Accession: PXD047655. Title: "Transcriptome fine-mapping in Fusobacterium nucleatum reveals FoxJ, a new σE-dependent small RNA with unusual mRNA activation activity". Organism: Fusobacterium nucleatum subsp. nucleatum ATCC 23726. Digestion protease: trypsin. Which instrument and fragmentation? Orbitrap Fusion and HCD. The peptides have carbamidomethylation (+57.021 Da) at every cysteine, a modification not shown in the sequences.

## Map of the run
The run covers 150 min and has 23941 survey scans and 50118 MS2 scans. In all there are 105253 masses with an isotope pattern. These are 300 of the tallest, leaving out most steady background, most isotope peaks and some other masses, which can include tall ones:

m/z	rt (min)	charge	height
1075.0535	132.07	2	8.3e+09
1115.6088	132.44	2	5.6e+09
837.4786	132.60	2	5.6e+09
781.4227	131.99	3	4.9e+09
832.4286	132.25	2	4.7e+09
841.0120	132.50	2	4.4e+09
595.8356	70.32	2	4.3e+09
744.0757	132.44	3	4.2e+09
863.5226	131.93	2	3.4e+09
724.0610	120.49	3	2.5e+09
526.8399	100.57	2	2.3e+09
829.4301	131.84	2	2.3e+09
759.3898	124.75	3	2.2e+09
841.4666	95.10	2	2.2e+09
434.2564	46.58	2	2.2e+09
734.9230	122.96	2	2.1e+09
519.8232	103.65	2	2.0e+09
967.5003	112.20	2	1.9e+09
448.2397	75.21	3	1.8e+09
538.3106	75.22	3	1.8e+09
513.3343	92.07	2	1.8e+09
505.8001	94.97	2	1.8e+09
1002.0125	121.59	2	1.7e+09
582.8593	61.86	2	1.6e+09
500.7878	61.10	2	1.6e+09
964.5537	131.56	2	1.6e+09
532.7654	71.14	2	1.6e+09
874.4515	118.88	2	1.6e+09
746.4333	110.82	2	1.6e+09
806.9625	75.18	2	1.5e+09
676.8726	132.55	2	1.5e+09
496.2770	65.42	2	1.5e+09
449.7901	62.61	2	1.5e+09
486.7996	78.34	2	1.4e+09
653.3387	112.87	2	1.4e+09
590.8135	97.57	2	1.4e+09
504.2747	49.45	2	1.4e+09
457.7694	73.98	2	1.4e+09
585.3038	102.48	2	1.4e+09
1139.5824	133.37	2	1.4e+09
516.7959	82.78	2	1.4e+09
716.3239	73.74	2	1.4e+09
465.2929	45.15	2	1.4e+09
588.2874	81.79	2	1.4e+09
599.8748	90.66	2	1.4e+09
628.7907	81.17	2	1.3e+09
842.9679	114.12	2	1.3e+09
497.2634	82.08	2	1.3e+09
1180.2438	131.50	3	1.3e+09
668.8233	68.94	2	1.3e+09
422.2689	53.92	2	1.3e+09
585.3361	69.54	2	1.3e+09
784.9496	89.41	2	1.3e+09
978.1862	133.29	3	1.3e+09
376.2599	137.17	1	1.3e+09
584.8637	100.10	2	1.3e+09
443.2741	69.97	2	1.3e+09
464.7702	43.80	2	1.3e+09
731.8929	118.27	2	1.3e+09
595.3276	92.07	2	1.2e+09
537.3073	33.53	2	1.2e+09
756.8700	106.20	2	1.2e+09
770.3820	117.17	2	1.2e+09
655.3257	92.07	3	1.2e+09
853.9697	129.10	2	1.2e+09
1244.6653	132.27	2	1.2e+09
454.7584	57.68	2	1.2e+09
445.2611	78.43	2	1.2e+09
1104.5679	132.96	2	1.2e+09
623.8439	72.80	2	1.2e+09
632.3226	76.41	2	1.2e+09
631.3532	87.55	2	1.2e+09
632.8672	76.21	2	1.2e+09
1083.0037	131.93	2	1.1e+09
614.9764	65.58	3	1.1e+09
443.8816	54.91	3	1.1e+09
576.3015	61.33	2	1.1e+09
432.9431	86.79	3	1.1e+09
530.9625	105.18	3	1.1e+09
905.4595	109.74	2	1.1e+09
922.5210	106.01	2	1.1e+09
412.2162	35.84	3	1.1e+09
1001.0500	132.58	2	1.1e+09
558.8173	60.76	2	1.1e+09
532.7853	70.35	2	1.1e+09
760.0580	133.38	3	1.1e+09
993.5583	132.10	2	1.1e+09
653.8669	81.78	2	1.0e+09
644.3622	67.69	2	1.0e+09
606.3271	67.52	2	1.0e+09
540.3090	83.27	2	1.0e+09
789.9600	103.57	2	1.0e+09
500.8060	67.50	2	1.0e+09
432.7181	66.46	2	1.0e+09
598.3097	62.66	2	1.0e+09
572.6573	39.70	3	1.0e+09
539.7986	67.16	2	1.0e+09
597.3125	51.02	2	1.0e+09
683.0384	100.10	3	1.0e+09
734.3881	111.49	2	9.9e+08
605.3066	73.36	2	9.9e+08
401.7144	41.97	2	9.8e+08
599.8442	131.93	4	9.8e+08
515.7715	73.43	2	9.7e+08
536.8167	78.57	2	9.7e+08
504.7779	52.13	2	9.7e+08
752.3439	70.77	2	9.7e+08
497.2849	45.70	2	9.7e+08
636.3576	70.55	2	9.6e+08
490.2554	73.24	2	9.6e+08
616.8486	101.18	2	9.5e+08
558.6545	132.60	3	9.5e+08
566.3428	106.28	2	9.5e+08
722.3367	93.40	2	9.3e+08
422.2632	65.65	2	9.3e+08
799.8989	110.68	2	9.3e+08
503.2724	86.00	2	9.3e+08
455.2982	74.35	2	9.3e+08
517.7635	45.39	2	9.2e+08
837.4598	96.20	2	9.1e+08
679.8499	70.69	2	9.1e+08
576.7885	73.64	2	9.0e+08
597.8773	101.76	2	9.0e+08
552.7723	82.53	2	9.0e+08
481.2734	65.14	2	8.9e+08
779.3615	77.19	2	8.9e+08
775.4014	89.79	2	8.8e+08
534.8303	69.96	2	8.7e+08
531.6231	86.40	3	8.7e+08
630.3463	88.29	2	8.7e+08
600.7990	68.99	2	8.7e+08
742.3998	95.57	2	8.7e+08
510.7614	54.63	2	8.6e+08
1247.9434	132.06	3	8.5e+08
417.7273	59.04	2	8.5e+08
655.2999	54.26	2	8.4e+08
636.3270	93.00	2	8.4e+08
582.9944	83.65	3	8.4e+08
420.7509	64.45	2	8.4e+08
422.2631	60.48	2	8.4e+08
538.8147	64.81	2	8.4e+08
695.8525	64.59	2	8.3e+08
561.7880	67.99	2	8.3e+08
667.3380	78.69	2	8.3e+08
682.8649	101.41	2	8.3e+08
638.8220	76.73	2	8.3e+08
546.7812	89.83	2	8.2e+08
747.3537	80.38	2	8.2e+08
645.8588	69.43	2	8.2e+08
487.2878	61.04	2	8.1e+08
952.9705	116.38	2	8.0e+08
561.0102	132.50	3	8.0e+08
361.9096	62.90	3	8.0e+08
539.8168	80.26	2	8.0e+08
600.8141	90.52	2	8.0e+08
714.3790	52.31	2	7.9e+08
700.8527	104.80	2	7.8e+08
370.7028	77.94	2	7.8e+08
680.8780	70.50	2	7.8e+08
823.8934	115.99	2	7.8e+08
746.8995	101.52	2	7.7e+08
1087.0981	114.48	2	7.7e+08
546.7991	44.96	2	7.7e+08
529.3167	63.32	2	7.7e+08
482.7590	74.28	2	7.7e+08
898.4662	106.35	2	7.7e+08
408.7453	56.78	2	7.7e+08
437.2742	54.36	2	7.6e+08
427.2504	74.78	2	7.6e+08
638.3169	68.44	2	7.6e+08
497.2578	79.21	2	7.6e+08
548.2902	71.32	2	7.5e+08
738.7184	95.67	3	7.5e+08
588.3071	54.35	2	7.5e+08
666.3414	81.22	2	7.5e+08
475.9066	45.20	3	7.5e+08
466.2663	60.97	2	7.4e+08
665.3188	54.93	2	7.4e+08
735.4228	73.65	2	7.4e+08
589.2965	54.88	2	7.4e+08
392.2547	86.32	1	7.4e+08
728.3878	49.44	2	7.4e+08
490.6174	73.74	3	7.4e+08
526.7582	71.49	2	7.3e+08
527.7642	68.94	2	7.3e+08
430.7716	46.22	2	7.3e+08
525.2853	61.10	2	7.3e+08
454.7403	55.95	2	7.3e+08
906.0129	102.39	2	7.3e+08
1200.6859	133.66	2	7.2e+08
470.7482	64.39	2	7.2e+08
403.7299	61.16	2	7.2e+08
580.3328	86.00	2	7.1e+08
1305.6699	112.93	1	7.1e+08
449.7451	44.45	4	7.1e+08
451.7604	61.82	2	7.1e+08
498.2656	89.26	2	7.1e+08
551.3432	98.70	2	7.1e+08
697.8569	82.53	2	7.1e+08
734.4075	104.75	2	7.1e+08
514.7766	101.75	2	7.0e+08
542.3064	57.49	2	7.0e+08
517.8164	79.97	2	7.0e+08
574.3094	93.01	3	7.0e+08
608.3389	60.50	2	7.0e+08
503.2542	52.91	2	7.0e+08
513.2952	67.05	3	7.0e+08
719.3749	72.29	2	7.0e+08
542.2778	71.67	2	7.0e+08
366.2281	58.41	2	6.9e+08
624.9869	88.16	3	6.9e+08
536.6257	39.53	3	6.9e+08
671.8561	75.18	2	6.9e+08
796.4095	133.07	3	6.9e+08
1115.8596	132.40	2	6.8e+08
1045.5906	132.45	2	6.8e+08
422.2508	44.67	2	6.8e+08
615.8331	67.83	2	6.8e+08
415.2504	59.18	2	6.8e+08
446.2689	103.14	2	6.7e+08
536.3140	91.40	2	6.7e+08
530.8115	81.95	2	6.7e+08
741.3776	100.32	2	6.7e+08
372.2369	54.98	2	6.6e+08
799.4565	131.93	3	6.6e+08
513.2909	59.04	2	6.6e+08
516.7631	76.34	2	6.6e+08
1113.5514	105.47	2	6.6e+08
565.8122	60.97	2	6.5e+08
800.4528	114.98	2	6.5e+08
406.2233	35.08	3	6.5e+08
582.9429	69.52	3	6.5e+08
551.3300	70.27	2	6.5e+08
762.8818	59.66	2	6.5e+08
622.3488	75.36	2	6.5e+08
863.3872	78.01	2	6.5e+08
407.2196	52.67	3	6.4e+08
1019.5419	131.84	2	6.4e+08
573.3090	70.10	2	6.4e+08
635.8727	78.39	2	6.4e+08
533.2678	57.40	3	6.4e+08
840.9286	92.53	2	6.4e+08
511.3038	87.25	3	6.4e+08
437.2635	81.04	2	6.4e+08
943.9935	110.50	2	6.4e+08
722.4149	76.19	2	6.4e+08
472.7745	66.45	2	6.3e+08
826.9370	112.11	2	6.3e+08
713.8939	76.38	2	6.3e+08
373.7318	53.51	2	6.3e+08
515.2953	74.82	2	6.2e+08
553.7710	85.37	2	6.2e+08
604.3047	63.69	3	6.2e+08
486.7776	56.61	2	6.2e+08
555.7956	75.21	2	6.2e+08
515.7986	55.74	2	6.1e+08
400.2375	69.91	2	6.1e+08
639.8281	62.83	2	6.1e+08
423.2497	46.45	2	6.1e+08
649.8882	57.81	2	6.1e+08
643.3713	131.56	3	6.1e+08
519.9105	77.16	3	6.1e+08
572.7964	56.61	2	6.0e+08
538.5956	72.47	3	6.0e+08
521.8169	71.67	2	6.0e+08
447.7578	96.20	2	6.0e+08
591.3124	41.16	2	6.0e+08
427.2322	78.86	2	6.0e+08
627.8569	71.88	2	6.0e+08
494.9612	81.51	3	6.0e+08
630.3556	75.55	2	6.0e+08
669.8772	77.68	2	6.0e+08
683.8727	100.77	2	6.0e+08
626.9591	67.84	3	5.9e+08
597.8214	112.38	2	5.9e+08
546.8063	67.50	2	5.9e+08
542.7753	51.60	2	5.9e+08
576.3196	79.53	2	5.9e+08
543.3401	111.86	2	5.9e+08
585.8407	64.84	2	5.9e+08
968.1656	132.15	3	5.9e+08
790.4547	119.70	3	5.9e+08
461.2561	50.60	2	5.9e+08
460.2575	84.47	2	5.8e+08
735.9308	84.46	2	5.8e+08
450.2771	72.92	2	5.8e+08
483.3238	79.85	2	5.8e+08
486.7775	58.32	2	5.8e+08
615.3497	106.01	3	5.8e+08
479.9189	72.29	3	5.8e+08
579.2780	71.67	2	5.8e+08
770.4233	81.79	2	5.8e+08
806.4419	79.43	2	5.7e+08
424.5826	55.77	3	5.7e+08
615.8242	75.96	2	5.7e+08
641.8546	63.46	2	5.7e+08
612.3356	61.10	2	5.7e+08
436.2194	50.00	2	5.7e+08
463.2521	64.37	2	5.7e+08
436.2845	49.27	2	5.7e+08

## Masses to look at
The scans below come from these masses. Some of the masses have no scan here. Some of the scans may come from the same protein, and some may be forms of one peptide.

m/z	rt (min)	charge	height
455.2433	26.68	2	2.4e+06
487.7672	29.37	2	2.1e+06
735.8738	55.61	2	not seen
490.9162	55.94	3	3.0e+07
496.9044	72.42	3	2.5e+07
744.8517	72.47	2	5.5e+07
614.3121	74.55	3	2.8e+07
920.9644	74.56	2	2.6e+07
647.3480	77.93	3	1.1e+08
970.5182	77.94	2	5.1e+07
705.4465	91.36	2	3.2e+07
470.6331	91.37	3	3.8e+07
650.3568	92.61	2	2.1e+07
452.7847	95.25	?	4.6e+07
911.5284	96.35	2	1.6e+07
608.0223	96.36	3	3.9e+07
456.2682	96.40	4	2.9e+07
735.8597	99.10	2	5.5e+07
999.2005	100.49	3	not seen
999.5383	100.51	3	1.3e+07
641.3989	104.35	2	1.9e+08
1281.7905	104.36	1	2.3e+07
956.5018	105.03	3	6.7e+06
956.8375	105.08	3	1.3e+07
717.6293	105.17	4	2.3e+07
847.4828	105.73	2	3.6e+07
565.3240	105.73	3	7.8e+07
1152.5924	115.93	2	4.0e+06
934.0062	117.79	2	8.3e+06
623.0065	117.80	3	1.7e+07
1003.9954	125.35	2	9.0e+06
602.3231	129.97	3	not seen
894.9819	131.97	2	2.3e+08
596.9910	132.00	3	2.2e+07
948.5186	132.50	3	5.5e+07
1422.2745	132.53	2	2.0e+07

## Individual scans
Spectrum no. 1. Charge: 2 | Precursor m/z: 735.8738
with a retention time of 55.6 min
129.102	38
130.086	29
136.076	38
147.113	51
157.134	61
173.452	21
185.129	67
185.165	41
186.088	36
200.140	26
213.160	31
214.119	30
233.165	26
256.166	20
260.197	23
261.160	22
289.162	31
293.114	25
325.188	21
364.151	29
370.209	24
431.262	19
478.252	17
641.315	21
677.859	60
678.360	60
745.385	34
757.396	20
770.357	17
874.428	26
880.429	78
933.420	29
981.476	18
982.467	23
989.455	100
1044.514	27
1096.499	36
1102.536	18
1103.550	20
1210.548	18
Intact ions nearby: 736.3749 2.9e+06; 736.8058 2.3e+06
Proposed peptides:
1. DPNRVEEAANNLK picked at isotope +1, 0.90
Protein: Acetyl-coenzyme A carboxylase carboxyl transferase subunit alpha (accA, Q8RG99)
Peaks accounted for: y1 = 147.113 | y2 = 260.197 | y12^2 = 677.859 | b9 = 982.467 | b10 = 1096.499 | b11 = 1210.548 | y1-18 = 129.102 | y1-17 = 130.086 | y12^2 M+1 = 678.360
Another precursor seems to contribute: ALANIDEANENAVK (2+), giving b2 = 185.129 | b3 = 256.166 | b4 = 370.209 | y4 = 431.262 | y7 = 745.385 | y8 = 874.428 | y9 = 989.455 | y10 = 1102.536

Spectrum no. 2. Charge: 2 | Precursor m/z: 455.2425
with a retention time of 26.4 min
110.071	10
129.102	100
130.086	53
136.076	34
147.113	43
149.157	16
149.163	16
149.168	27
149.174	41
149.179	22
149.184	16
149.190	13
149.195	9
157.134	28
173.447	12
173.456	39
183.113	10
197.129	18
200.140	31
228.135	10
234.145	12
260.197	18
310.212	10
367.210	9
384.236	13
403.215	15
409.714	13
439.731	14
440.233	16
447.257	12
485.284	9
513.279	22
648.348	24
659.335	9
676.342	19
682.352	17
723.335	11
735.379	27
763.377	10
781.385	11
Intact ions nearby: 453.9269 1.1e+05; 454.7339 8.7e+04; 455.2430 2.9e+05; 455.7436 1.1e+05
Proposed peptides:
1. NIREYSK, 0.99
Protein: ABC transporter, ATP-binding protein (oppF4, D5RBU9)
Peaks accounted for: y1 = 147.113 | y2 = 234.145 | y5 = 682.352 | b2 = 228.135 | b3 = 384.236 | b4 = 513.279 | b5 = 676.342 | b6 = 763.377 | y1-18 = 129.102 | y1-17 = 130.086 | b3-17 = 367.210 | a2 = 200.140 | a4 = 485.284 | a5 = 648.348 | a6 = 735.379 | imm. Y = 136.076

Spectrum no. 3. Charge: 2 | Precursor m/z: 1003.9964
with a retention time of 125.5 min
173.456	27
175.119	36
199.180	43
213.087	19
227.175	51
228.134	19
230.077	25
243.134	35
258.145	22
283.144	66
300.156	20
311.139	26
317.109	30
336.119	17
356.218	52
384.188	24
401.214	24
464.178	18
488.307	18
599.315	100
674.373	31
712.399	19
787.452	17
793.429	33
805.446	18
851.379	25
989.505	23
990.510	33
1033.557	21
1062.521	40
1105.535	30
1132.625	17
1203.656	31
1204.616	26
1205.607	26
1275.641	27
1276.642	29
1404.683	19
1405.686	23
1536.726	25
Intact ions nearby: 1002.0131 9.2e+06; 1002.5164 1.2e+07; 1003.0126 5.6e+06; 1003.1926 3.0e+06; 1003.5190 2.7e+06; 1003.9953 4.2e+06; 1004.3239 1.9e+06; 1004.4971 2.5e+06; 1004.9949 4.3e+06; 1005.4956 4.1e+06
Proposed peptides:
1. YFSNDIAVM[Oxidation]YLGELVEK, 0.90
Protein: ABC transporter, ATP-binding protein (oppF4, D5RBU9)
Peaks accounted for: y4 = 488.307 | y6 = 674.373 | y7 = 787.452 | b2 = 311.139 | y2-18 = 258.145 | y9-64 = 1033.557 | y10-64 = 1132.625 | y11-64 = 1203.656 | a2 = 283.144

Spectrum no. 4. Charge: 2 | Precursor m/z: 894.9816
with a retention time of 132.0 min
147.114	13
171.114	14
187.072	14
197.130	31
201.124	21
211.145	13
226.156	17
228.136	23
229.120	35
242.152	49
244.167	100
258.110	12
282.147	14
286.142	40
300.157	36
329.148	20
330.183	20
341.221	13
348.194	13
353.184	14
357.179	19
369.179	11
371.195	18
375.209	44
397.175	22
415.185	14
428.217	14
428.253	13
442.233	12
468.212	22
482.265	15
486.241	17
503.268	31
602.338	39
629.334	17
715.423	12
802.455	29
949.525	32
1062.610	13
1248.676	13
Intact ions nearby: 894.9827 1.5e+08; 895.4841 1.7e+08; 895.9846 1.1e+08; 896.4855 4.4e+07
Proposed peptides:
1. AAVEGLDALFSIVQMPK, 0.99
Protein: N5-carboxyaminoimidazole ribonucleotide mutase (purE, D5RA31)
Peaks accounted for: y1 = 147.114 | y2 = 244.167 | y3 = 375.209 | y4 = 503.268 | y5 = 602.338 | y6 = 715.423 | y7 = 802.455 | y8 = 949.525 | y9 = 1062.610 | y11 = 1248.676 | b3 = 242.152 | b4 = 371.195 | b5 = 428.217 | y2-18 = 226.156 | y4-17 = 486.241 | b4-18 = 353.184 | AV internal = 171.114 | EG internal = 187.072 | SI internal = 201.124 | VQ internal = 228.136 | VE internal = 229.120 | AVE-18 internal = 282.147 | VEG internal = 286.142 | AVE internal = 300.157 | LFS-18 internal = 330.183 | IVQ internal = 341.221 | LFS internal = 348.194 | AVEG internal = 357.179 | EGLD internal = 415.185 | SIVQ internal = 428.253

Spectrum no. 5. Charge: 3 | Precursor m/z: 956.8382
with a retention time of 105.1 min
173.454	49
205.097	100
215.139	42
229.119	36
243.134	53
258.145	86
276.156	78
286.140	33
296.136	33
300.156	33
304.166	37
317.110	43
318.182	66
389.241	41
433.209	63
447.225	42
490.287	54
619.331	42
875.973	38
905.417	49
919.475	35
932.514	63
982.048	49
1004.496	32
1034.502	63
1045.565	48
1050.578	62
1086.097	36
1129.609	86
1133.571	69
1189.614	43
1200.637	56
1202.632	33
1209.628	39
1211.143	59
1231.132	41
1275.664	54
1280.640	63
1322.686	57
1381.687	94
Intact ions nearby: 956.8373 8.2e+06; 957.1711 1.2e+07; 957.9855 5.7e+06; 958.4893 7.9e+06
Proposed peptides:
1. FGIEYSAHVLSAHRVPELLEETLEK picked at isotope +1, 0.99
Protein: N5-carboxyaminoimidazole ribonucleotide mutase (purE, D5RA31)
Peaks accounted for: y2 = 276.156 | y3 = 389.241 | y4 = 490.287 | y5 = 619.331 | y10 = 1200.637 | y15^2 = 875.973 | y16^2 = 932.514 | y17^2 = 982.048 | y18^2 = 1050.578 | y19^2 = 1086.097 | y20^2 = 1129.609 | y21^2 = 1211.143 | y22^2 = 1275.664 | b2 = 205.097 | b3 = 318.182 | b4 = 447.225 | b8 = 905.417 | b21^2 = 1189.614 | y2-18 = 258.145 | y21-17^2 = 1202.632 | b22-18^2 = 1231.132 | TL internal = 215.139 | IE internal = 243.134 | SAH internal = 296.136 | GIE internal = 300.156

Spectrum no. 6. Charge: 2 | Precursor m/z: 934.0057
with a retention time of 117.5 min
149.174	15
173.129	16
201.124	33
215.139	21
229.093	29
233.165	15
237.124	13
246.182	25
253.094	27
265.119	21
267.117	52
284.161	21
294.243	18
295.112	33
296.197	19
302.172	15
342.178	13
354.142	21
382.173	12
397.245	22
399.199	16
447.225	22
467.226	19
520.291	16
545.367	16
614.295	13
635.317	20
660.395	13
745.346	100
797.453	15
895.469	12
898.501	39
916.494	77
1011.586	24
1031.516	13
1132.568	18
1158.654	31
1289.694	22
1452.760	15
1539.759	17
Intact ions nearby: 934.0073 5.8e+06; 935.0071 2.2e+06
Proposed peptides:
1. LSLTYMFITHDLSVVK, 0.99
Protein: ABC transporter, ATP-binding protein (oppF4, D5RBU9)
Peaks accounted for: y2 = 246.182 | y5 = 545.367 | y6 = 660.395 | y7 = 797.453 | y8 = 898.501 | y9 = 1011.586 | y10 = 1158.654 | y11 = 1289.694 | y12 = 1452.760 | b2 = 201.124 | b3-18 = 296.197 | b4-18 = 397.245 | a2 = 173.129 | SLT-18 internal = 284.161 | SLT internal = 302.172 | THD internal = 354.142 | ITHD internal = 467.226

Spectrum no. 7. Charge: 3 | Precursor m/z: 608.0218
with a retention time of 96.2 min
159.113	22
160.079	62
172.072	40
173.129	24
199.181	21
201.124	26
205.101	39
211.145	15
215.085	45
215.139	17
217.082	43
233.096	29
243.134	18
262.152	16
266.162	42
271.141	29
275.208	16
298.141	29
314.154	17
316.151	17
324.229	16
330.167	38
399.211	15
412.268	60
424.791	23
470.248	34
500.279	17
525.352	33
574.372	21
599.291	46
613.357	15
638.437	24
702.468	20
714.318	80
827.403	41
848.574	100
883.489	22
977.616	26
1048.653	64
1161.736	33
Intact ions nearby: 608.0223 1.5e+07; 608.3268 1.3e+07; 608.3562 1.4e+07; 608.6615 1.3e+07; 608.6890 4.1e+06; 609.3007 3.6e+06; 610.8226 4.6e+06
Proposed peptides:
1. MTVSEIIAEPLIIHKK, 0.99
Protein: ABC transporter, ATP-binding protein (oppF4, D5RBU9)
Peaks accounted for: y2 = 275.208 | y3 = 412.268 | y4 = 525.352 | y5 = 638.437 | y7 = 848.574 | y7^2 = 424.791 | y8 = 977.616 | y9 = 1048.653 | y10 = 1161.736 | b2 = 233.096 | b2-18 = 215.085 | b3-18 = 314.154 | a2 = 205.101 | AEP internal = 298.141 | VSE internal = 316.151 | PLI internal = 324.229 | SEI internal = 330.167 | PLIIH internal = 574.372 | PLIIHK internal = 702.468
Another precursor seems to contribute: GNVIKLEELLDEAHSR (3+), giving b2 = 172.072 | y2 = 262.152 | b3 = 271.141 | y3 = 399.211 | y4 = 470.248 | y5 = 599.291 | y6 = 714.318 | y7 = 827.403 | b8 = 883.489

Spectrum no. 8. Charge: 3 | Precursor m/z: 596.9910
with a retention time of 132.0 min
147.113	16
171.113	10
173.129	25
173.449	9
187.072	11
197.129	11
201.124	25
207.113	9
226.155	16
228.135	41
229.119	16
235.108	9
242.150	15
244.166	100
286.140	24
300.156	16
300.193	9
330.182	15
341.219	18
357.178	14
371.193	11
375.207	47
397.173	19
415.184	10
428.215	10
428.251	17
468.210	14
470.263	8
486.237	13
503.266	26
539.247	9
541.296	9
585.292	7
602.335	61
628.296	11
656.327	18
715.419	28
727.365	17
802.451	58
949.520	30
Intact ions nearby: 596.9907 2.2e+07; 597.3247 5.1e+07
Same neutral mass as scan 4, in a different charge state and at about the same time. The peaks in common include that scan's y1, y2, y3, y4, y5, y6, y7 and y8.
Proposed peptides:
1. AAVEGLDALFSIVQMPK, 0.99
Protein: N5-carboxyaminoimidazole ribonucleotide mutase (purE, D5RA31)
Peaks accounted for: y1 = 147.113 | y2 = 244.166 | y3 = 375.207 | y4 = 503.266 | y5 = 602.335 | y6 = 715.419 | y7 = 802.451 | y8 = 949.520 | b3 = 242.150 | b4 = 371.193 | b5 = 428.215 | b6 = 541.296 | b7 = 656.327 | b8 = 727.365 | y2-18 = 226.155 | y4-17 = 486.237 | AV internal = 171.113 | SI-28 internal = 173.129 | EG internal = 187.072 | SI internal = 201.124 | FS-28 internal = 207.113 | VQ internal = 228.135 | VE internal = 229.119 | FS internal = 235.108 | VEG internal = 286.140 | AVE internal = 300.156 | SIV internal = 300.193 | IVQ internal = 341.219 | AVEG internal = 357.178 | EGLD internal = 415.184 | SIVQ internal = 428.251

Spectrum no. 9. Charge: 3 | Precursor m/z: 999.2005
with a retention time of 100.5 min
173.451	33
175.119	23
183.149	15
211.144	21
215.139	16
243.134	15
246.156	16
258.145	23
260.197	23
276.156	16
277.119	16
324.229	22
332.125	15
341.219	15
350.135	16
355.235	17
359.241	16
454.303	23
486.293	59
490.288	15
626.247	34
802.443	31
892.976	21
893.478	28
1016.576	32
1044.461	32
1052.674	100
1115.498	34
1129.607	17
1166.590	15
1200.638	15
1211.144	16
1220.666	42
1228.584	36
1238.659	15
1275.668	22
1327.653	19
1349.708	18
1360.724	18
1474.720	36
Proposed peptides:
1. KFGIEYSAHVLSAHRVPELLEETLEK, 0.60
2. something unlisted, 0.40
Protein: N5-carboxyaminoimidazole ribonucleotide mutase (purE, D5RA31), if the peptide is right
Peaks accounted for: y2 = 276.156 | y4 = 490.288 | y10 = 1200.638 | y20^2 = 1129.607 | y21^2 = 1211.144 | y22^2 = 1275.668 | b24^2 = 1360.724 | y2-18 = 258.145
Another precursor seems to contribute: KAPLIFVLAGTGSDYSTTR (2+), giving y1 = 175.119 | y10 = 1044.461 | y11 = 1115.498 | y12 = 1228.584 | y13 = 1327.653 | y14 = 1474.720

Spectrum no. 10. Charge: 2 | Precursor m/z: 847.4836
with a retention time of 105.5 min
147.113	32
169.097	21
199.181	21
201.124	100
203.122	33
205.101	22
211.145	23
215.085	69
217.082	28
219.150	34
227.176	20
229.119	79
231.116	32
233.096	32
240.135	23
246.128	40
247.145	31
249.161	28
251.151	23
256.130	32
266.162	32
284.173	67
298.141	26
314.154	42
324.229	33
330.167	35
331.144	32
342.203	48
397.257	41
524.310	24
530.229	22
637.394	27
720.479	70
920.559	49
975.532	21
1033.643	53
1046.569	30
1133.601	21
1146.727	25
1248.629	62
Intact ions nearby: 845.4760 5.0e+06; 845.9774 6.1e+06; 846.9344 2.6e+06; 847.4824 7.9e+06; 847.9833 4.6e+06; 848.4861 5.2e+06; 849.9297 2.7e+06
Compared with scan 7, the neutral mass is about 128.09 Da lighter. Shared peaks include scan 7's b2. Shifted by that mass: that scan's y2 to 147.113 (y1 here), y3 to 284.173 (y2 here), y4 to 397.257 (y3 here), y7 to 720.479 (y6 here), y9 to 920.559 (y8 here).
Proposed peptides:
1. MTVSEIIAEPLIIHK, 0.99
Protein: ABC transporter, ATP-binding protein (oppF4, D5RBU9)
Peaks accounted for: y1 = 147.113 | y2 = 284.173 | y3 = 397.257 | y6 = 720.479 | y8 = 920.559 | y9 = 1033.643 | y10 = 1146.727 | b2 = 233.096 | y2-18 = 266.162 | b2-18 = 215.085 | b3-18 = 314.154 | b5-18 = 530.229 | a2 = 205.101 | AEP internal = 298.141 | PLI internal = 324.229 | SEI internal = 330.167

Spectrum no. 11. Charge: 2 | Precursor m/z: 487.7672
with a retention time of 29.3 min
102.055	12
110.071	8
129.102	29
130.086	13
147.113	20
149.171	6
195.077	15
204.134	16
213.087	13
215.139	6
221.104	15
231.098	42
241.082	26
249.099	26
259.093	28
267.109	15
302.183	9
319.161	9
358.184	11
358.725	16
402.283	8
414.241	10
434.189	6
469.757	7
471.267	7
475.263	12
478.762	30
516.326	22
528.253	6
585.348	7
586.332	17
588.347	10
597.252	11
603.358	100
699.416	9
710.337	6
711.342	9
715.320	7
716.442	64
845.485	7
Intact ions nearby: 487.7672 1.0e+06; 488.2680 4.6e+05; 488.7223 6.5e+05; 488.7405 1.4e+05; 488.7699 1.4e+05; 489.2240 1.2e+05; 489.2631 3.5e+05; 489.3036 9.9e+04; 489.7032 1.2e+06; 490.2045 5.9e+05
Proposed peptides:
1. EELSNRVK, 0.99
Protein: ABC transporter, ATP-binding protein (oppF4, D5RBU9)
Peaks accounted for: y1 = 147.113 | y3 = 402.283 | y4 = 516.326 | y5 = 603.358 | y5^2 = 302.183 | y6 = 716.442 | y6^2 = 358.725 | y7 = 845.485 | b2 = 259.093 | y1-18 = 129.102 | y1-17 = 130.086 | y5-18 = 585.348 | y5-17 = 586.332 | y6-17 = 699.416 | y7-18^2 = 414.241 | b2-18 = 241.082 | b6-18 = 711.342 | a1 = 102.055 | a2 = 231.098 | parent-18^2 = 478.762 | SNR internal = 358.184 | LSNR internal = 471.267

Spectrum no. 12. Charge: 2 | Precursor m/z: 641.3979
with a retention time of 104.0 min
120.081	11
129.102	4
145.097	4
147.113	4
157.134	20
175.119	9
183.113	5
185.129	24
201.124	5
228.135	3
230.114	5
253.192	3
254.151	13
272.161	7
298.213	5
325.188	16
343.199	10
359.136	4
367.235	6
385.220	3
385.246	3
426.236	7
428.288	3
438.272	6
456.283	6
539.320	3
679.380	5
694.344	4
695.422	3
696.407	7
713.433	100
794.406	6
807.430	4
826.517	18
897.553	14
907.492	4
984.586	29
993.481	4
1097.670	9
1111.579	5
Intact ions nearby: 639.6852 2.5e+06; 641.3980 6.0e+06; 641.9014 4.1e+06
Proposed peptides:
1. ALLSAIPTINIR, 0.99
Protein: ABC transporter, ATP-binding protein (oppF4, D5RBU9)
Peaks accounted for: y1 = 175.119 | y6 = 713.433 | y7 = 826.517 | y8 = 897.553 | y9 = 984.586 | y10 = 1097.670 | b2 = 185.129 | b3 = 298.213 | b4 = 385.246 | b5 = 456.283 | y3-17 = 385.220 | y6-18 = 695.422 | y6-17 = 696.407 | b4-18 = 367.235 | b5-18 = 438.272 | a2 = 157.134 | a5 = 428.288 | LS-18 internal = 183.113 | LS internal = 201.124 | IN internal = 228.135 | LSA-18 internal = 254.151 | LSA internal = 272.161 | PTIN internal = 426.236 | PTINI internal = 539.320

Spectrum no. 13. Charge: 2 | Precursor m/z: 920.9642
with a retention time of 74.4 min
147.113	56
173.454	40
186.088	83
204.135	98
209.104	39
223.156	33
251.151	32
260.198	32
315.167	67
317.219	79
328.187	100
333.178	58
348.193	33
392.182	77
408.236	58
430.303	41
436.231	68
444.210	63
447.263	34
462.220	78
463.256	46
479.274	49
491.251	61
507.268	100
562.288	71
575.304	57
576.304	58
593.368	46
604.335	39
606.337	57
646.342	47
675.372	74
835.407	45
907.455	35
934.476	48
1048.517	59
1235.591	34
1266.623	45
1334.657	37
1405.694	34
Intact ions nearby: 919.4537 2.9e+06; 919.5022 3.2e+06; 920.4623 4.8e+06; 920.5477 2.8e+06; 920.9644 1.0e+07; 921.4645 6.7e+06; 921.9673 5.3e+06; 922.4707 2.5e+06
Proposed peptides:
1. GQLHAVDNVNFAIEEGK, 0.99
Protein: ABC transporter, ATP-binding protein (oppF4, D5RBU9)
Peaks accounted for: y1 = 147.113 | y2 = 204.135 | y3 = 333.178 | y4 = 462.220 | y5 = 575.304 | y6 = 646.342 | y8 = 907.455 | y11 = 1235.591 | y12 = 1334.657 | y13 = 1405.694 | b2 = 186.088 | b4 = 436.231 | b5 = 507.268 | b6 = 606.337 | b8 = 835.407 | b9 = 934.476 | b10 = 1048.517 | b12 = 1266.623 | y3-18 = 315.167 | y4-18 = 444.210 | a4 = 408.236 | a5 = 479.274 | HA internal = 209.104 | LH-28 internal = 223.156 | LH internal = 251.151

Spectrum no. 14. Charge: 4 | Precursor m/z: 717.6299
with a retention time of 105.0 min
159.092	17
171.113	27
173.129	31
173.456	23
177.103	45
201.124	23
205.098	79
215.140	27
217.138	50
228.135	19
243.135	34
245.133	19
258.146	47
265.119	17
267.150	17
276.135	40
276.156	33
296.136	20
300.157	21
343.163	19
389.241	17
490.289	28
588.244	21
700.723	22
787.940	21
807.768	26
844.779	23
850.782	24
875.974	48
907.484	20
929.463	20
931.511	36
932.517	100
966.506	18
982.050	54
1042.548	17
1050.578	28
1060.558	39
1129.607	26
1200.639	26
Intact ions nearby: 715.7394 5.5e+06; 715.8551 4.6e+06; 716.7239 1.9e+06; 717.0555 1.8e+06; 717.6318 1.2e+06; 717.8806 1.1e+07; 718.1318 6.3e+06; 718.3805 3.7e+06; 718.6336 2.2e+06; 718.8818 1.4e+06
Proposed peptides:
1. FGIEYSAHVLSAHRVPELLEETLEK, 0.99
Protein: N5-carboxyaminoimidazole ribonucleotide mutase (purE, D5RA31)
Peaks accounted for: y2 = 276.156 | y3 = 389.241 | y4 = 490.289 | y10 = 1200.639 | y15^2 = 875.974 | y16^2 = 932.517 | y17^2 = 982.050 | y18^2 = 1050.578 | y18^3 = 700.723 | y20^2 = 1129.607 | y21^3 = 807.768 | y22^3 = 850.782 | y24^3 = 907.484 | b2 = 205.098 | y2-18 = 258.146 | y13-18^2 = 787.940 | a2 = 177.103 | GI internal = 171.113 | LS-28 internal = 173.129 | LS internal = 201.124 | TL internal = 215.140 | IE internal = 243.135 | SAH internal = 296.136 | GIE internal = 300.157

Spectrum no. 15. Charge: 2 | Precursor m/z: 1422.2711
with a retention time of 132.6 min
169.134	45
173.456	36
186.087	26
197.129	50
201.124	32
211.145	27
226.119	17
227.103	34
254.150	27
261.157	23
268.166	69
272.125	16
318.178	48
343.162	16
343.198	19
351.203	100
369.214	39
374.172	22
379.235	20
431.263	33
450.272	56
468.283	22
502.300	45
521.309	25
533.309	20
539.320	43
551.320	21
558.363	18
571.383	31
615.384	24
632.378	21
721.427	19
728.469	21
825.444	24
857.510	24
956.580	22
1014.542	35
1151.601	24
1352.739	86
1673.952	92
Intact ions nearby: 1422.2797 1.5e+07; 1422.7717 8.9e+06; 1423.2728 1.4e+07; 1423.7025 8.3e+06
Proposed peptides:
1. SIPVATVAINNSYNAGMLAVEILAIGNK, 0.90
Protein: N5-carboxyaminoimidazole ribonucleotide mutase (purE, D5RA31)
Peaks accounted for: y2 = 261.157 | y3 = 318.178 | y4 = 431.263 | y5 = 502.300 | y6 = 615.384 | y7 = 728.469 | y8 = 857.510 | y9 = 956.580 | b2 = 201.124 | b5 = 468.283 | b4-18 = 379.235 | b5-18 = 450.272 | b6-18 = 551.320 | b8-18 = 721.427 | PVA internal = 268.166 | ATVA internal = 343.198 | PVAT internal = 369.214 | PVATVA internal = 539.320

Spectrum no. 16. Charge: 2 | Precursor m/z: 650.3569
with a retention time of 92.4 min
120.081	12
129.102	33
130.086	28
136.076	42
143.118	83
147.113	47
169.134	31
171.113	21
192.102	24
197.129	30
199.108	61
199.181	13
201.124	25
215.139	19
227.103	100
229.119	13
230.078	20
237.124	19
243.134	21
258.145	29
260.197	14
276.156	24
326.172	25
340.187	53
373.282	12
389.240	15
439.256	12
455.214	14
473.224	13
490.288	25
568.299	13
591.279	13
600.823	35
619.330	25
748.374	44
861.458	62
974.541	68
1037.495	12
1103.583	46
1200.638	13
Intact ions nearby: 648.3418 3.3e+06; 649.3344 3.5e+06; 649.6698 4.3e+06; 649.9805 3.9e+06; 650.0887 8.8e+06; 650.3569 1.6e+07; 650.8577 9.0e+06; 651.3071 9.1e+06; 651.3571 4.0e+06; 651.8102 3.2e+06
Relative to scan 14, this peptide measures about 1567.79 Da lighter. The peaks in common include that scan's y2, y3, y4 and y10.
Proposed peptides:
1. VPELLEETLEK, 0.99
Protein: N5-carboxyaminoimidazole ribonucleotide mutase (purE, D5RA31)
Peaks accounted for: y1 = 147.113 | y2 = 276.156 | y3 = 389.240 | y4 = 490.288 | y5 = 619.330 | y6 = 748.374 | y7 = 861.458 | y8 = 974.541 | y9 = 1103.583 | y10 = 1200.638 | y10^2 = 600.823 | b2 = 197.129 | b3 = 326.172 | b4 = 439.256 | y1-18 = 129.102 | y1-17 = 130.086 | y2-18 = 258.145 | a2 = 169.134 | PE-28 internal = 199.108 | TL internal = 215.139 | PE internal = 227.103 | EL internal = 243.134 | PEL internal = 340.187 | LEET internal = 473.224

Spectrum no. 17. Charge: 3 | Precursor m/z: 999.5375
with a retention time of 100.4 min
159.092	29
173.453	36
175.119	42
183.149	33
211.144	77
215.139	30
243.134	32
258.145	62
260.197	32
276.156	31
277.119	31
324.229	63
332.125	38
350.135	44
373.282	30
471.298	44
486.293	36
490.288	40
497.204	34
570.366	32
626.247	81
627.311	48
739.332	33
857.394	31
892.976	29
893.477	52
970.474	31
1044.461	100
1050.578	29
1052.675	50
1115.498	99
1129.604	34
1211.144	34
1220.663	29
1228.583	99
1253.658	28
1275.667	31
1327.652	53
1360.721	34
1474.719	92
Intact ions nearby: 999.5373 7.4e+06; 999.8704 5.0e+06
Proposed peptides:
1. KFGIEYSAHVLSAHRVPELLEETLEK picked at isotope +1, 0.60
2. something unlisted, 0.40
Protein: N5-carboxyaminoimidazole ribonucleotide mutase (purE, D5RA31), if the peptide is right
Peaks accounted for: y2 = 276.156 | y4 = 490.288 | y18^2 = 1050.578 | y20^2 = 1129.604 | y21^2 = 1211.144 | y22^2 = 1275.667 | b22^2 = 1253.658 | b24^2 = 1360.721 | y2-18 = 258.145

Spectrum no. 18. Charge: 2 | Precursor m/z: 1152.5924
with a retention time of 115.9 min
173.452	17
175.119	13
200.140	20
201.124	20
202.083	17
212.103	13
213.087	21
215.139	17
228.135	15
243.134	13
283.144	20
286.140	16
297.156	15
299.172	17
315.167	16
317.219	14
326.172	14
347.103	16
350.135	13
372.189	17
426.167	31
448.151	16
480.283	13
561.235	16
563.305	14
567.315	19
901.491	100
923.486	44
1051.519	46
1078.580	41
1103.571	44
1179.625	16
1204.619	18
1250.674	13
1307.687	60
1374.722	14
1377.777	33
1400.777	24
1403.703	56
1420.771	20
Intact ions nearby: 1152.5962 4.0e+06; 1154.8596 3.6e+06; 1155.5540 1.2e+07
Proposed peptides:
1. IREEMQIIFQDPFASLNPR, 0.30
2. LREEMQIIFQDPFASLNPR, 0.30
3. something unlisted, 0.40
I/L variants: identical fragment masses.
Protein: ABC transporter, ATP-binding protein (oppF4, D5RBU9), if the peptide is right
Peaks accounted for (top candidate): y1 = 175.119 | y8 = 901.491 | b11 = 1403.703

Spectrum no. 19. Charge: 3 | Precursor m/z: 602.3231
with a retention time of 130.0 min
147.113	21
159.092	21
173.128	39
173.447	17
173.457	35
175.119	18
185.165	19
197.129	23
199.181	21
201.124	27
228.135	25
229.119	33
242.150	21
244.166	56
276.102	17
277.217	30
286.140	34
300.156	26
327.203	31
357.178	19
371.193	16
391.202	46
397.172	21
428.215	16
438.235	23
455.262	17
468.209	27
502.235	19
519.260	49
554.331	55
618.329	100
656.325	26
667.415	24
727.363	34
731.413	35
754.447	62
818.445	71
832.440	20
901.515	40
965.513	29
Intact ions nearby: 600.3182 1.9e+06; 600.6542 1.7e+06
Against scan 8, the neutral mass is about 16.00 Da heavier. Recurring here: scan 8's b3, b4, b5, b7, b8, y1 and y2. Shifted by that mass: scan 8's y3 to 391.202, y4 to 519.260, y5 to 618.329, y6 to 731.413, y7 to 818.445.
Proposed peptides:
1. AAVEGLDALFSIVQM[Oxidation]PK, 0.99
Protein: N5-carboxyaminoimidazole ribonucleotide mutase (purE, D5RA31)
Peaks accounted for: y1 = 147.113 | y2 = 244.166 | y3 = 391.202 | y4 = 519.260 | y5 = 618.329 | y6 = 731.413 | y7 = 818.445 | y8 = 965.513 | b3 = 242.150 | b4 = 371.193 | b5 = 428.215 | b7 = 656.325 | b8 = 727.363 | y3-64 = 327.203 | y4-64 = 455.262 | y4-17 = 502.235 | y5-64 = 554.331 | y6-64 = 667.415 | y7-64 = 754.447 | y8-64 = 901.515 | SI-28 internal = 173.128 | SI internal = 201.124 | VQ internal = 228.135 | VE internal = 229.119 | QM[Oxidation] internal = 276.102 | VEG internal = 286.140 | AVE internal = 300.156 | AVEG internal = 357.178

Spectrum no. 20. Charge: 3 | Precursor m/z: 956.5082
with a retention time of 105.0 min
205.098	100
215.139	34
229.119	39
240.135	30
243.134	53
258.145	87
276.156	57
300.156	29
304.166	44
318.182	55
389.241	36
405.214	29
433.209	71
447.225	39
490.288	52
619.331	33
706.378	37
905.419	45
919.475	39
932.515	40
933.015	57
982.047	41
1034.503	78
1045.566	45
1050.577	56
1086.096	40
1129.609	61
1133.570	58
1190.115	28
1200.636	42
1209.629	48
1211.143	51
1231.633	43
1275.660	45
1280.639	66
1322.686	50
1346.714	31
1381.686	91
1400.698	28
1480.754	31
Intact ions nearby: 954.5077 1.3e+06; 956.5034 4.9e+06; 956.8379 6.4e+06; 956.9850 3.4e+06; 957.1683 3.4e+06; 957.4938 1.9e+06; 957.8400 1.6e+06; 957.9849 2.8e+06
Same neutral mass as scan 14, at another charge and at about the same time. Shared peaks include scan 14's y2, y3, y4, y10, y16^2, y17^2, y18^2 and y20^2.
Proposed peptides:
1. FGIEYSAHVLSAHRVPELLEETLEK, 0.99
Protein: N5-carboxyaminoimidazole ribonucleotide mutase (purE, D5RA31)
Peaks accounted for: y2 = 276.156 | y3 = 389.241 | y4 = 490.288 | y5 = 619.331 | y10 = 1200.636 | y16^2 = 932.515 | y17^2 = 982.047 | y18^2 = 1050.577 | y19^2 = 1086.096 | y20^2 = 1129.609 | y21^2 = 1211.143 | b2 = 205.098 | b3 = 318.182 | b4 = 447.225 | b8 = 905.419 | y2-18 = 258.145 | b22-17^2 = 1231.633 | TL internal = 215.139 | IE internal = 243.134 | GIE internal = 300.156 | y16^2 M+1 = 933.015

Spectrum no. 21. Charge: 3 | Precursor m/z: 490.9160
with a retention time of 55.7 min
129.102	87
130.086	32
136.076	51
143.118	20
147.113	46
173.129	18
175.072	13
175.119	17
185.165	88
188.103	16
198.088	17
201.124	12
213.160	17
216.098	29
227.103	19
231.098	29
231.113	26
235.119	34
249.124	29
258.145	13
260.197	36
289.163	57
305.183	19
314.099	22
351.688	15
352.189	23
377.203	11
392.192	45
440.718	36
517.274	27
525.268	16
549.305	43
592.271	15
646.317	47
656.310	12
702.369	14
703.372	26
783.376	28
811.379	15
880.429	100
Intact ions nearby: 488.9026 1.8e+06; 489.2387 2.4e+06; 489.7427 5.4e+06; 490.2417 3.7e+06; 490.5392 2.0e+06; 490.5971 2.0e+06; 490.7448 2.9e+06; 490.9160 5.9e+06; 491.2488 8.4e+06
Proposed peptides:
1. LVNTYPHELDGGR, 0.99
Protein: ABC transporter, ATP-binding protein (oppF4, D5RBU9)
Peaks accounted for: y1 = 175.119 | y3 = 289.163 | y5 = 517.274 | y6 = 646.317 | y7 = 783.376 | y7^2 = 392.192 | y8 = 880.429 | y8^2 = 440.718 | b2 = 213.160 | a2 = 185.165 | NT-28 internal = 188.103 | NT-18 internal = 198.088 | NT internal = 216.098 | PH internal = 235.119 | PHELD internal = 592.271 | imm. Y = 136.076

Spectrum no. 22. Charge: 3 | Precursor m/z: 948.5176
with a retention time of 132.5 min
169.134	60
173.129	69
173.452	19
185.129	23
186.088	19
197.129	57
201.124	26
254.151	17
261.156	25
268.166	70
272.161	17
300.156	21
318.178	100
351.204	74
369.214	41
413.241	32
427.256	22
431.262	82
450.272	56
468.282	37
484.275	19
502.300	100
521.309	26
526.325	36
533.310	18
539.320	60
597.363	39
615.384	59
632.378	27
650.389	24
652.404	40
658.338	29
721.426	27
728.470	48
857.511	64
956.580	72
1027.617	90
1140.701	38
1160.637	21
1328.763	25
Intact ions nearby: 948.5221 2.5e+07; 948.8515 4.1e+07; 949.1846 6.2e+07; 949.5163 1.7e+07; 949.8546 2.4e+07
The same neutral mass as scan 15, at another charge and at about the same time. Recurring here: that scan's y2, y3, y4, y5, y6, y7, y8 and y9.
Proposed peptides:
1. SIPVATVAINNSYNAGMLAVEILAIGNK, 0.85
2. SIPAVTVAINNSYNAGMLAVEILAIGNK, 0.05
The order of two neighbouring residues is in doubt.
Protein: N5-carboxyaminoimidazole ribonucleotide mutase (purE, D5RA31)
Peaks accounted for (top candidate): y2 = 261.156 | y3 = 318.178 | y4 = 431.262 | y5 = 502.300 | y6 = 615.384 | y7 = 728.470 | y8 = 857.511 | y9 = 956.580 | y10 = 1027.617 | y11 = 1140.701 | y13 = 1328.763 | b2 = 201.124 | b5 = 468.282 | b5-18 = 450.272 | b7-18 = 650.389 | b8-18 = 721.426 | a2 = 173.129 | PV-28 internal = 169.134 | AI internal = 185.129 | NA internal = 186.088 | PV internal = 197.129 | VAT-18 internal = 254.151 | PVA internal = 268.166 | VAT internal = 272.161 | AVE internal = 300.156 | PVAT internal = 369.214 | LAVE internal = 413.241 | EILA internal = 427.256 | PVATVA internal = 539.320

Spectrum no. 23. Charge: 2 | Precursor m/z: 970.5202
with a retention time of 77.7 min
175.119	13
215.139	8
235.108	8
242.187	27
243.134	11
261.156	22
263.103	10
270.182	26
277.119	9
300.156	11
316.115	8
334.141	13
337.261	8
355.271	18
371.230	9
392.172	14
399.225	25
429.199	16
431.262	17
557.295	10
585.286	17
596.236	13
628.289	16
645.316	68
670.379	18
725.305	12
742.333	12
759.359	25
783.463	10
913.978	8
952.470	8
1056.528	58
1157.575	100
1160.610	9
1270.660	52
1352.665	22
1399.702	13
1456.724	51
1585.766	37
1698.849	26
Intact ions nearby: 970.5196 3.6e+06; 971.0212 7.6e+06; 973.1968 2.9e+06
Proposed peptides:
1. IKLEGEITSPINPGVGCR, 0.99
Protein: ABC transporter, ATP-binding protein (oppF4, D5RBU9)
Peaks accounted for: y1 = 175.119 | y3 = 392.172 | y6 = 645.316 | y7 = 759.359 | y10 = 1056.528 | y11 = 1157.575 | y12 = 1270.660 | y13 = 1399.702 | y14 = 1456.724 | y15 = 1585.766 | y16 = 1698.849 | y17^2 = 913.978 | b2 = 242.187 | b3 = 355.271 | b6 = 670.379 | b7 = 783.463 | y6-17 = 628.289 | y7-17 = 742.333 | y9-17 = 952.470 | b3-18 = 337.261 | IT internal = 215.139 | LE internal = 243.134 | LEG internal = 300.156 | EGE internal = 316.115 | KLE internal = 371.230 | ITSP internal = 399.225 | LEGE internal = 429.199

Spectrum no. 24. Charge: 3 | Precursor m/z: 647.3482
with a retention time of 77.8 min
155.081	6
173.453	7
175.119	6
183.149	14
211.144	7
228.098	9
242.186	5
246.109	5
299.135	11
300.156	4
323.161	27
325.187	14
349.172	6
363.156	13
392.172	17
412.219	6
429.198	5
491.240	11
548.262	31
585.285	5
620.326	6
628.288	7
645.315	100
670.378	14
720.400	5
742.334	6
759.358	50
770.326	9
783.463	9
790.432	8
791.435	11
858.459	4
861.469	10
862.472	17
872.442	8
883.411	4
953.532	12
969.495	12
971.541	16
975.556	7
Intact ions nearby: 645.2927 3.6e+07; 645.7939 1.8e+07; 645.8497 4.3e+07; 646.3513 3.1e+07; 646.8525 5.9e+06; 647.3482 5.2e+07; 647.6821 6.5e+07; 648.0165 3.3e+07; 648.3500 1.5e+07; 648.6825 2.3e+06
The same neutral mass as scan 23, at another charge and at about the same time. Recurring here: scan 23's b2, b6, b7, y1, y3, y6 and y7.
Proposed peptides:
1. IKLEGEITSPINPGVGCR, 0.99
Protein: ABC transporter, ATP-binding protein (oppF4, D5RBU9)
Peaks accounted for: y1 = 175.119 | y3 = 392.172 | y4 = 491.240 | y5 = 548.262 | y6 = 645.315 | y6^2 = 323.161 | y7 = 759.358 | y8 = 872.442 | y9 = 969.495 | b2 = 242.186 | b6 = 670.378 | b7 = 783.463 | b9 = 971.541 | y6-17 = 628.288 | y7-17 = 742.334 | b9-18 = 953.532 | PG internal = 155.081 | PI-28 internal = 183.149 | PI internal = 211.144 | LEG internal = 300.156 | PIN internal = 325.187 | SPIN internal = 412.219 | LEGE internal = 429.198
Another precursor seems to contribute: SGTALAAVSALSDK (2+), giving b3 = 246.109 | y3 = 349.172 | y6 = 620.326 | y8 = 790.432 | y9 = 861.469

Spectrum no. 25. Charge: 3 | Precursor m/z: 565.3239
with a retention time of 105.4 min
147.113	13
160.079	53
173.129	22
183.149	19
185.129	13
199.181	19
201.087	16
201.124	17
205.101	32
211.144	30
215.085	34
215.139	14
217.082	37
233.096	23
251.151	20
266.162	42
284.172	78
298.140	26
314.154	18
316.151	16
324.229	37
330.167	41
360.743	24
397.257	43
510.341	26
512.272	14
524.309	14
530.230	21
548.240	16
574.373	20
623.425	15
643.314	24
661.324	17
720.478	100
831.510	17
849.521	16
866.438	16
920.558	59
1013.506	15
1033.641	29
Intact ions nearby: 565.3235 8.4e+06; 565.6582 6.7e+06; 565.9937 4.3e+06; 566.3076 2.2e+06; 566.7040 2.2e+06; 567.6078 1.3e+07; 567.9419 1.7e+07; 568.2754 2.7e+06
The same neutral mass as scan 10, in a different charge state and at about the same time. Recurring here: that scan's b2, y1, y2, y3, y6, y8 and y9.
Proposed peptides:
1. MTVSEIIAEPLIIHK, 0.99
Protein: ABC transporter, ATP-binding protein (oppF4, D5RBU9)
Peaks accounted for: y1 = 147.113 | y2 = 284.172 | y3 = 397.257 | y4 = 510.341 | y5 = 623.425 | y6 = 720.478 | y6^2 = 360.743 | y7 = 849.521 | y8 = 920.558 | y9 = 1033.641 | b2 = 233.096 | b5 = 548.240 | b6 = 661.324 | y2-18 = 266.162 | y7-18 = 831.510 | b2-18 = 215.085 | b3-18 = 314.154 | b5-18 = 530.230 | b6-18 = 643.314 | a2 = 205.101 | TV-28 internal = 173.129 | PL-28 internal = 183.149 | IA internal = 185.129 | AE internal = 201.087 | TV internal = 201.124 | PL internal = 211.144 | SE internal = 217.082 | IH internal = 251.151 | AEP internal = 298.140 | VSE internal = 316.151 | PLI internal = 324.229 | SEI internal = 330.167 | PLIIH internal = 574.373

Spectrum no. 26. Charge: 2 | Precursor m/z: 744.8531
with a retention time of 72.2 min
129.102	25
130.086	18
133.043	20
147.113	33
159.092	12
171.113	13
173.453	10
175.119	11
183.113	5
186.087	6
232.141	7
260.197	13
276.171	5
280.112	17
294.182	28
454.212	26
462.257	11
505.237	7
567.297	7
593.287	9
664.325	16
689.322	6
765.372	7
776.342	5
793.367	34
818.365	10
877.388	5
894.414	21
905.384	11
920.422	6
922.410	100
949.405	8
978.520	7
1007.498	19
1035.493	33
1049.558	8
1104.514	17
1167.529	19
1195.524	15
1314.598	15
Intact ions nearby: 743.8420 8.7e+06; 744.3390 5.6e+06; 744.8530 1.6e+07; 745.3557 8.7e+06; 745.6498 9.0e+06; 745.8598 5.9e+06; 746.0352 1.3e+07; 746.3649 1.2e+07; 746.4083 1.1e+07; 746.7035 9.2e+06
Proposed peptides:
1. RCIYAEEICFK, 0.99
Protein: ABC transporter, ATP-binding protein (oppF4, D5RBU9)
Peaks accounted for: y1 = 147.113 | y2 = 294.182 | y3 = 454.212 | y4 = 567.297 | b4 = 593.287 | b5 = 664.325 | b6 = 793.367 | b7 = 922.410 | b8 = 1035.493 | b9 = 1195.524 | y1-18 = 129.102 | y1-17 = 130.086 | y2-18 = 276.171 | y10-18 = 1314.598 | b6-17 = 776.342 | b7-17 = 905.384 | a6 = 765.372 | a7 = 894.414 | a8 = 1007.498 | a9 = 1167.529 | imm. C(cam) = 133.043

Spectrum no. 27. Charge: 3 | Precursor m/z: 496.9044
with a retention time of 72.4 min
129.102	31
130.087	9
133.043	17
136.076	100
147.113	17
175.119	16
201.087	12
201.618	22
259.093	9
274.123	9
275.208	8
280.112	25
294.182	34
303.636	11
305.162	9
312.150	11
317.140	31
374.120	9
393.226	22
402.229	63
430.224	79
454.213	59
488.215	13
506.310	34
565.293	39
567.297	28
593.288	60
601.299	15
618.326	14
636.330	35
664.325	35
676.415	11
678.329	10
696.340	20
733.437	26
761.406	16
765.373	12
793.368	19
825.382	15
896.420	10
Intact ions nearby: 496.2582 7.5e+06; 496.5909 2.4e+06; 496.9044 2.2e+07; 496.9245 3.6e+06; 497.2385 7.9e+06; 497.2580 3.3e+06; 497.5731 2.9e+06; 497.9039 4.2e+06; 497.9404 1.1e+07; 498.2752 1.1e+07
Same neutral mass as scan 26, at another charge and at about the same time. The peaks in common include that scan's b4, b5, b6, y1, y2, y3 and y4.
Proposed peptides:
1. RCIYAEEICFK, 0.99
Protein: ABC transporter, ATP-binding protein (oppF4, D5RBU9)
Peaks accounted for: y1 = 147.113 | y2 = 294.182 | y3 = 454.213 | y4 = 567.297 | y5 = 696.340 | y6 = 825.382 | y7 = 896.420 | b2 = 317.140 | b3 = 430.224 | b4 = 593.288 | b5 = 664.325 | b6 = 793.368 | y1-18 = 129.102 | y1-17 = 130.087 | y5-18 = 678.329 | a3 = 402.229 | a4 = 565.293 | a5 = 636.330 | a6 = 765.373 | AE internal = 201.087 | EE internal = 259.093 | CI internal = 274.123 | imm. C(cam) = 133.043 | imm. Y = 136.076
Another precursor seems to contribute: KDGHANMGGILAFR (3+), giving y1 = 175.119 | y3 = 393.226 | y4 = 506.310 | y6 = 676.415 | y7 = 733.437

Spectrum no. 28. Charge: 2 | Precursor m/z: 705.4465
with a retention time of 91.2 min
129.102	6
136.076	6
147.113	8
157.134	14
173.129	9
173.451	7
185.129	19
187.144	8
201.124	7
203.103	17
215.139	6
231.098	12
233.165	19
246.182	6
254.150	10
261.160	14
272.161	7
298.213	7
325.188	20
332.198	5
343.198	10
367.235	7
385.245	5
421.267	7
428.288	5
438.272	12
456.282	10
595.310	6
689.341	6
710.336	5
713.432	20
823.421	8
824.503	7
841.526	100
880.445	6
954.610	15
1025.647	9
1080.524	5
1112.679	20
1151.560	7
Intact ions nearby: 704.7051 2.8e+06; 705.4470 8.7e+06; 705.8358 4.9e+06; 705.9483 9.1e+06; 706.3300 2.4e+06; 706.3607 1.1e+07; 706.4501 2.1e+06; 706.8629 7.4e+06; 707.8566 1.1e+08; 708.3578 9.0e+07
Compared with scan 12, the neutral mass is about 128.10 Da heavier. Recurring here: scan 12's b2, b3, b4 and b5. Moved by the same mass: scan 12's y6 to 841.526 (y7 here), y7 to 954.610 (y8 here), y8 to 1025.647 (y9 here), y9 to 1112.679 (y10 here).
Proposed peptides:
1. ALLSAIPTINIRK, 0.99
Protein: ABC transporter, ATP-binding protein (oppF4, D5RBU9)
Peaks accounted for: y1 = 147.113 | y7 = 841.526 | y7^2 = 421.267 | y8 = 954.610 | y9 = 1025.647 | y10 = 1112.679 | b2 = 185.129 | b3 = 298.213 | b4 = 385.245 | b5 = 456.282 | y1-18 = 129.102 | y7-17 = 824.503 | b4-18 = 367.235 | b5-18 = 438.272 | a2 = 157.134 | a5 = 428.288 | LS-28 internal = 173.129 | TI-28 internal = 187.144 | LS internal = 201.124 | TI internal = 215.139 | LSA-18 internal = 254.150 | LSA internal = 272.161

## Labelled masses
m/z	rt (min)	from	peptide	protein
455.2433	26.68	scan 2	NIREYSK	oppF4
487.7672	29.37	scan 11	EELSNRVK	oppF4
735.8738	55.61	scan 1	DPNRVEEAANNLK picked at isotope +1	accA
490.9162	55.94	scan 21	LVNTYPHELDGGR	oppF4
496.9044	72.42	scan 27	RCIYAEEICFK	oppF4
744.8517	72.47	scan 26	RCIYAEEICFK	oppF4
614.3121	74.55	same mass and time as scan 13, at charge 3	GQLHAVDNVNFAIEEGK	oppF4
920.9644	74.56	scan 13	GQLHAVDNVNFAIEEGK	oppF4
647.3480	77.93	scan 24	IKLEGEITSPINPGVGCR	oppF4
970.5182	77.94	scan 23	IKLEGEITSPINPGVGCR	oppF4
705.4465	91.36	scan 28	ALLSAIPTINIRK	oppF4
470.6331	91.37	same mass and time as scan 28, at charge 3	ALLSAIPTINIRK	oppF4
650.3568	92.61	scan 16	VPELLEETLEK	purE
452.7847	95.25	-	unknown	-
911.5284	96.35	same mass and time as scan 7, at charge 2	MTVSEIIAEPLIIHKK	oppF4
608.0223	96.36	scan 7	MTVSEIIAEPLIIHKK	oppF4
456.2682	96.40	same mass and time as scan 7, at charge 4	MTVSEIIAEPLIIHKK	oppF4
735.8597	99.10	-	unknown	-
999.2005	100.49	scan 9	KFGIEYSAHVLSAHRVPELLEETLEK (uncertain)	purE, if the peptide is right
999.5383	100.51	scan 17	KFGIEYSAHVLSAHRVPELLEETLEK picked at isotope +1 (uncertain)	purE, if the peptide is right
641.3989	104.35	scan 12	ALLSAIPTINIR	oppF4
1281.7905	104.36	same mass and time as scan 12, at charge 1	ALLSAIPTINIR	oppF4
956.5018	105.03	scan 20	FGIEYSAHVLSAHRVPELLEETLEK	purE
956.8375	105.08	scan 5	FGIEYSAHVLSAHRVPELLEETLEK picked at isotope +1	purE
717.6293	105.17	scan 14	FGIEYSAHVLSAHRVPELLEETLEK	purE
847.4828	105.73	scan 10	MTVSEIIAEPLIIHK	oppF4
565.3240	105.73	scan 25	MTVSEIIAEPLIIHK	oppF4
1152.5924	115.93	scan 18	IREEMQIIFQDPFASLNPR (only a guess)	oppF4, if the peptide is right
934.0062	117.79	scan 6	LSLTYMFITHDLSVVK	oppF4
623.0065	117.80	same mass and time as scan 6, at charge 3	LSLTYMFITHDLSVVK	oppF4
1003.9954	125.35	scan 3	YFSNDIAVM[Oxidation]YLGELVEK	oppF4
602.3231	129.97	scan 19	AAVEGLDALFSIVQM[Oxidation]PK	purE
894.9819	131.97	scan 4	AAVEGLDALFSIVQMPK	purE
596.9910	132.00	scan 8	AAVEGLDALFSIVQMPK	purE
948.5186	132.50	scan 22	SIPVATVAINNSYNAGMLAVEILAIGNK	purE
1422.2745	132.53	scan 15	SIPVATVAINNSYNAGMLAVEILAIGNK	purE

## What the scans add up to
- Scans 2, 3, 6, 7, 10, 11, 12, 13, 21, 23, 24, 25, 26, 27 and 28: 12 peptides of ABC transporter, ATP-binding protein (oppF4, D5RBU9). These scans cover residues 20-36, 72-78, 103-118, 123-130, 142-154, 199-231, 248-260, 265-282 and 286-296 of its 324 residues. Scan 18 may belong here too.
- Scans 4, 5, 8, 14, 15, 16, 19, 20 and 22: 4 peptides of N5-carboxyaminoimidazole ribonucleotide mutase (purE, D5RA31). These scans cover residues 26-50 and 88-132 of its 157 residues. Scans 9 and 17 may belong here too.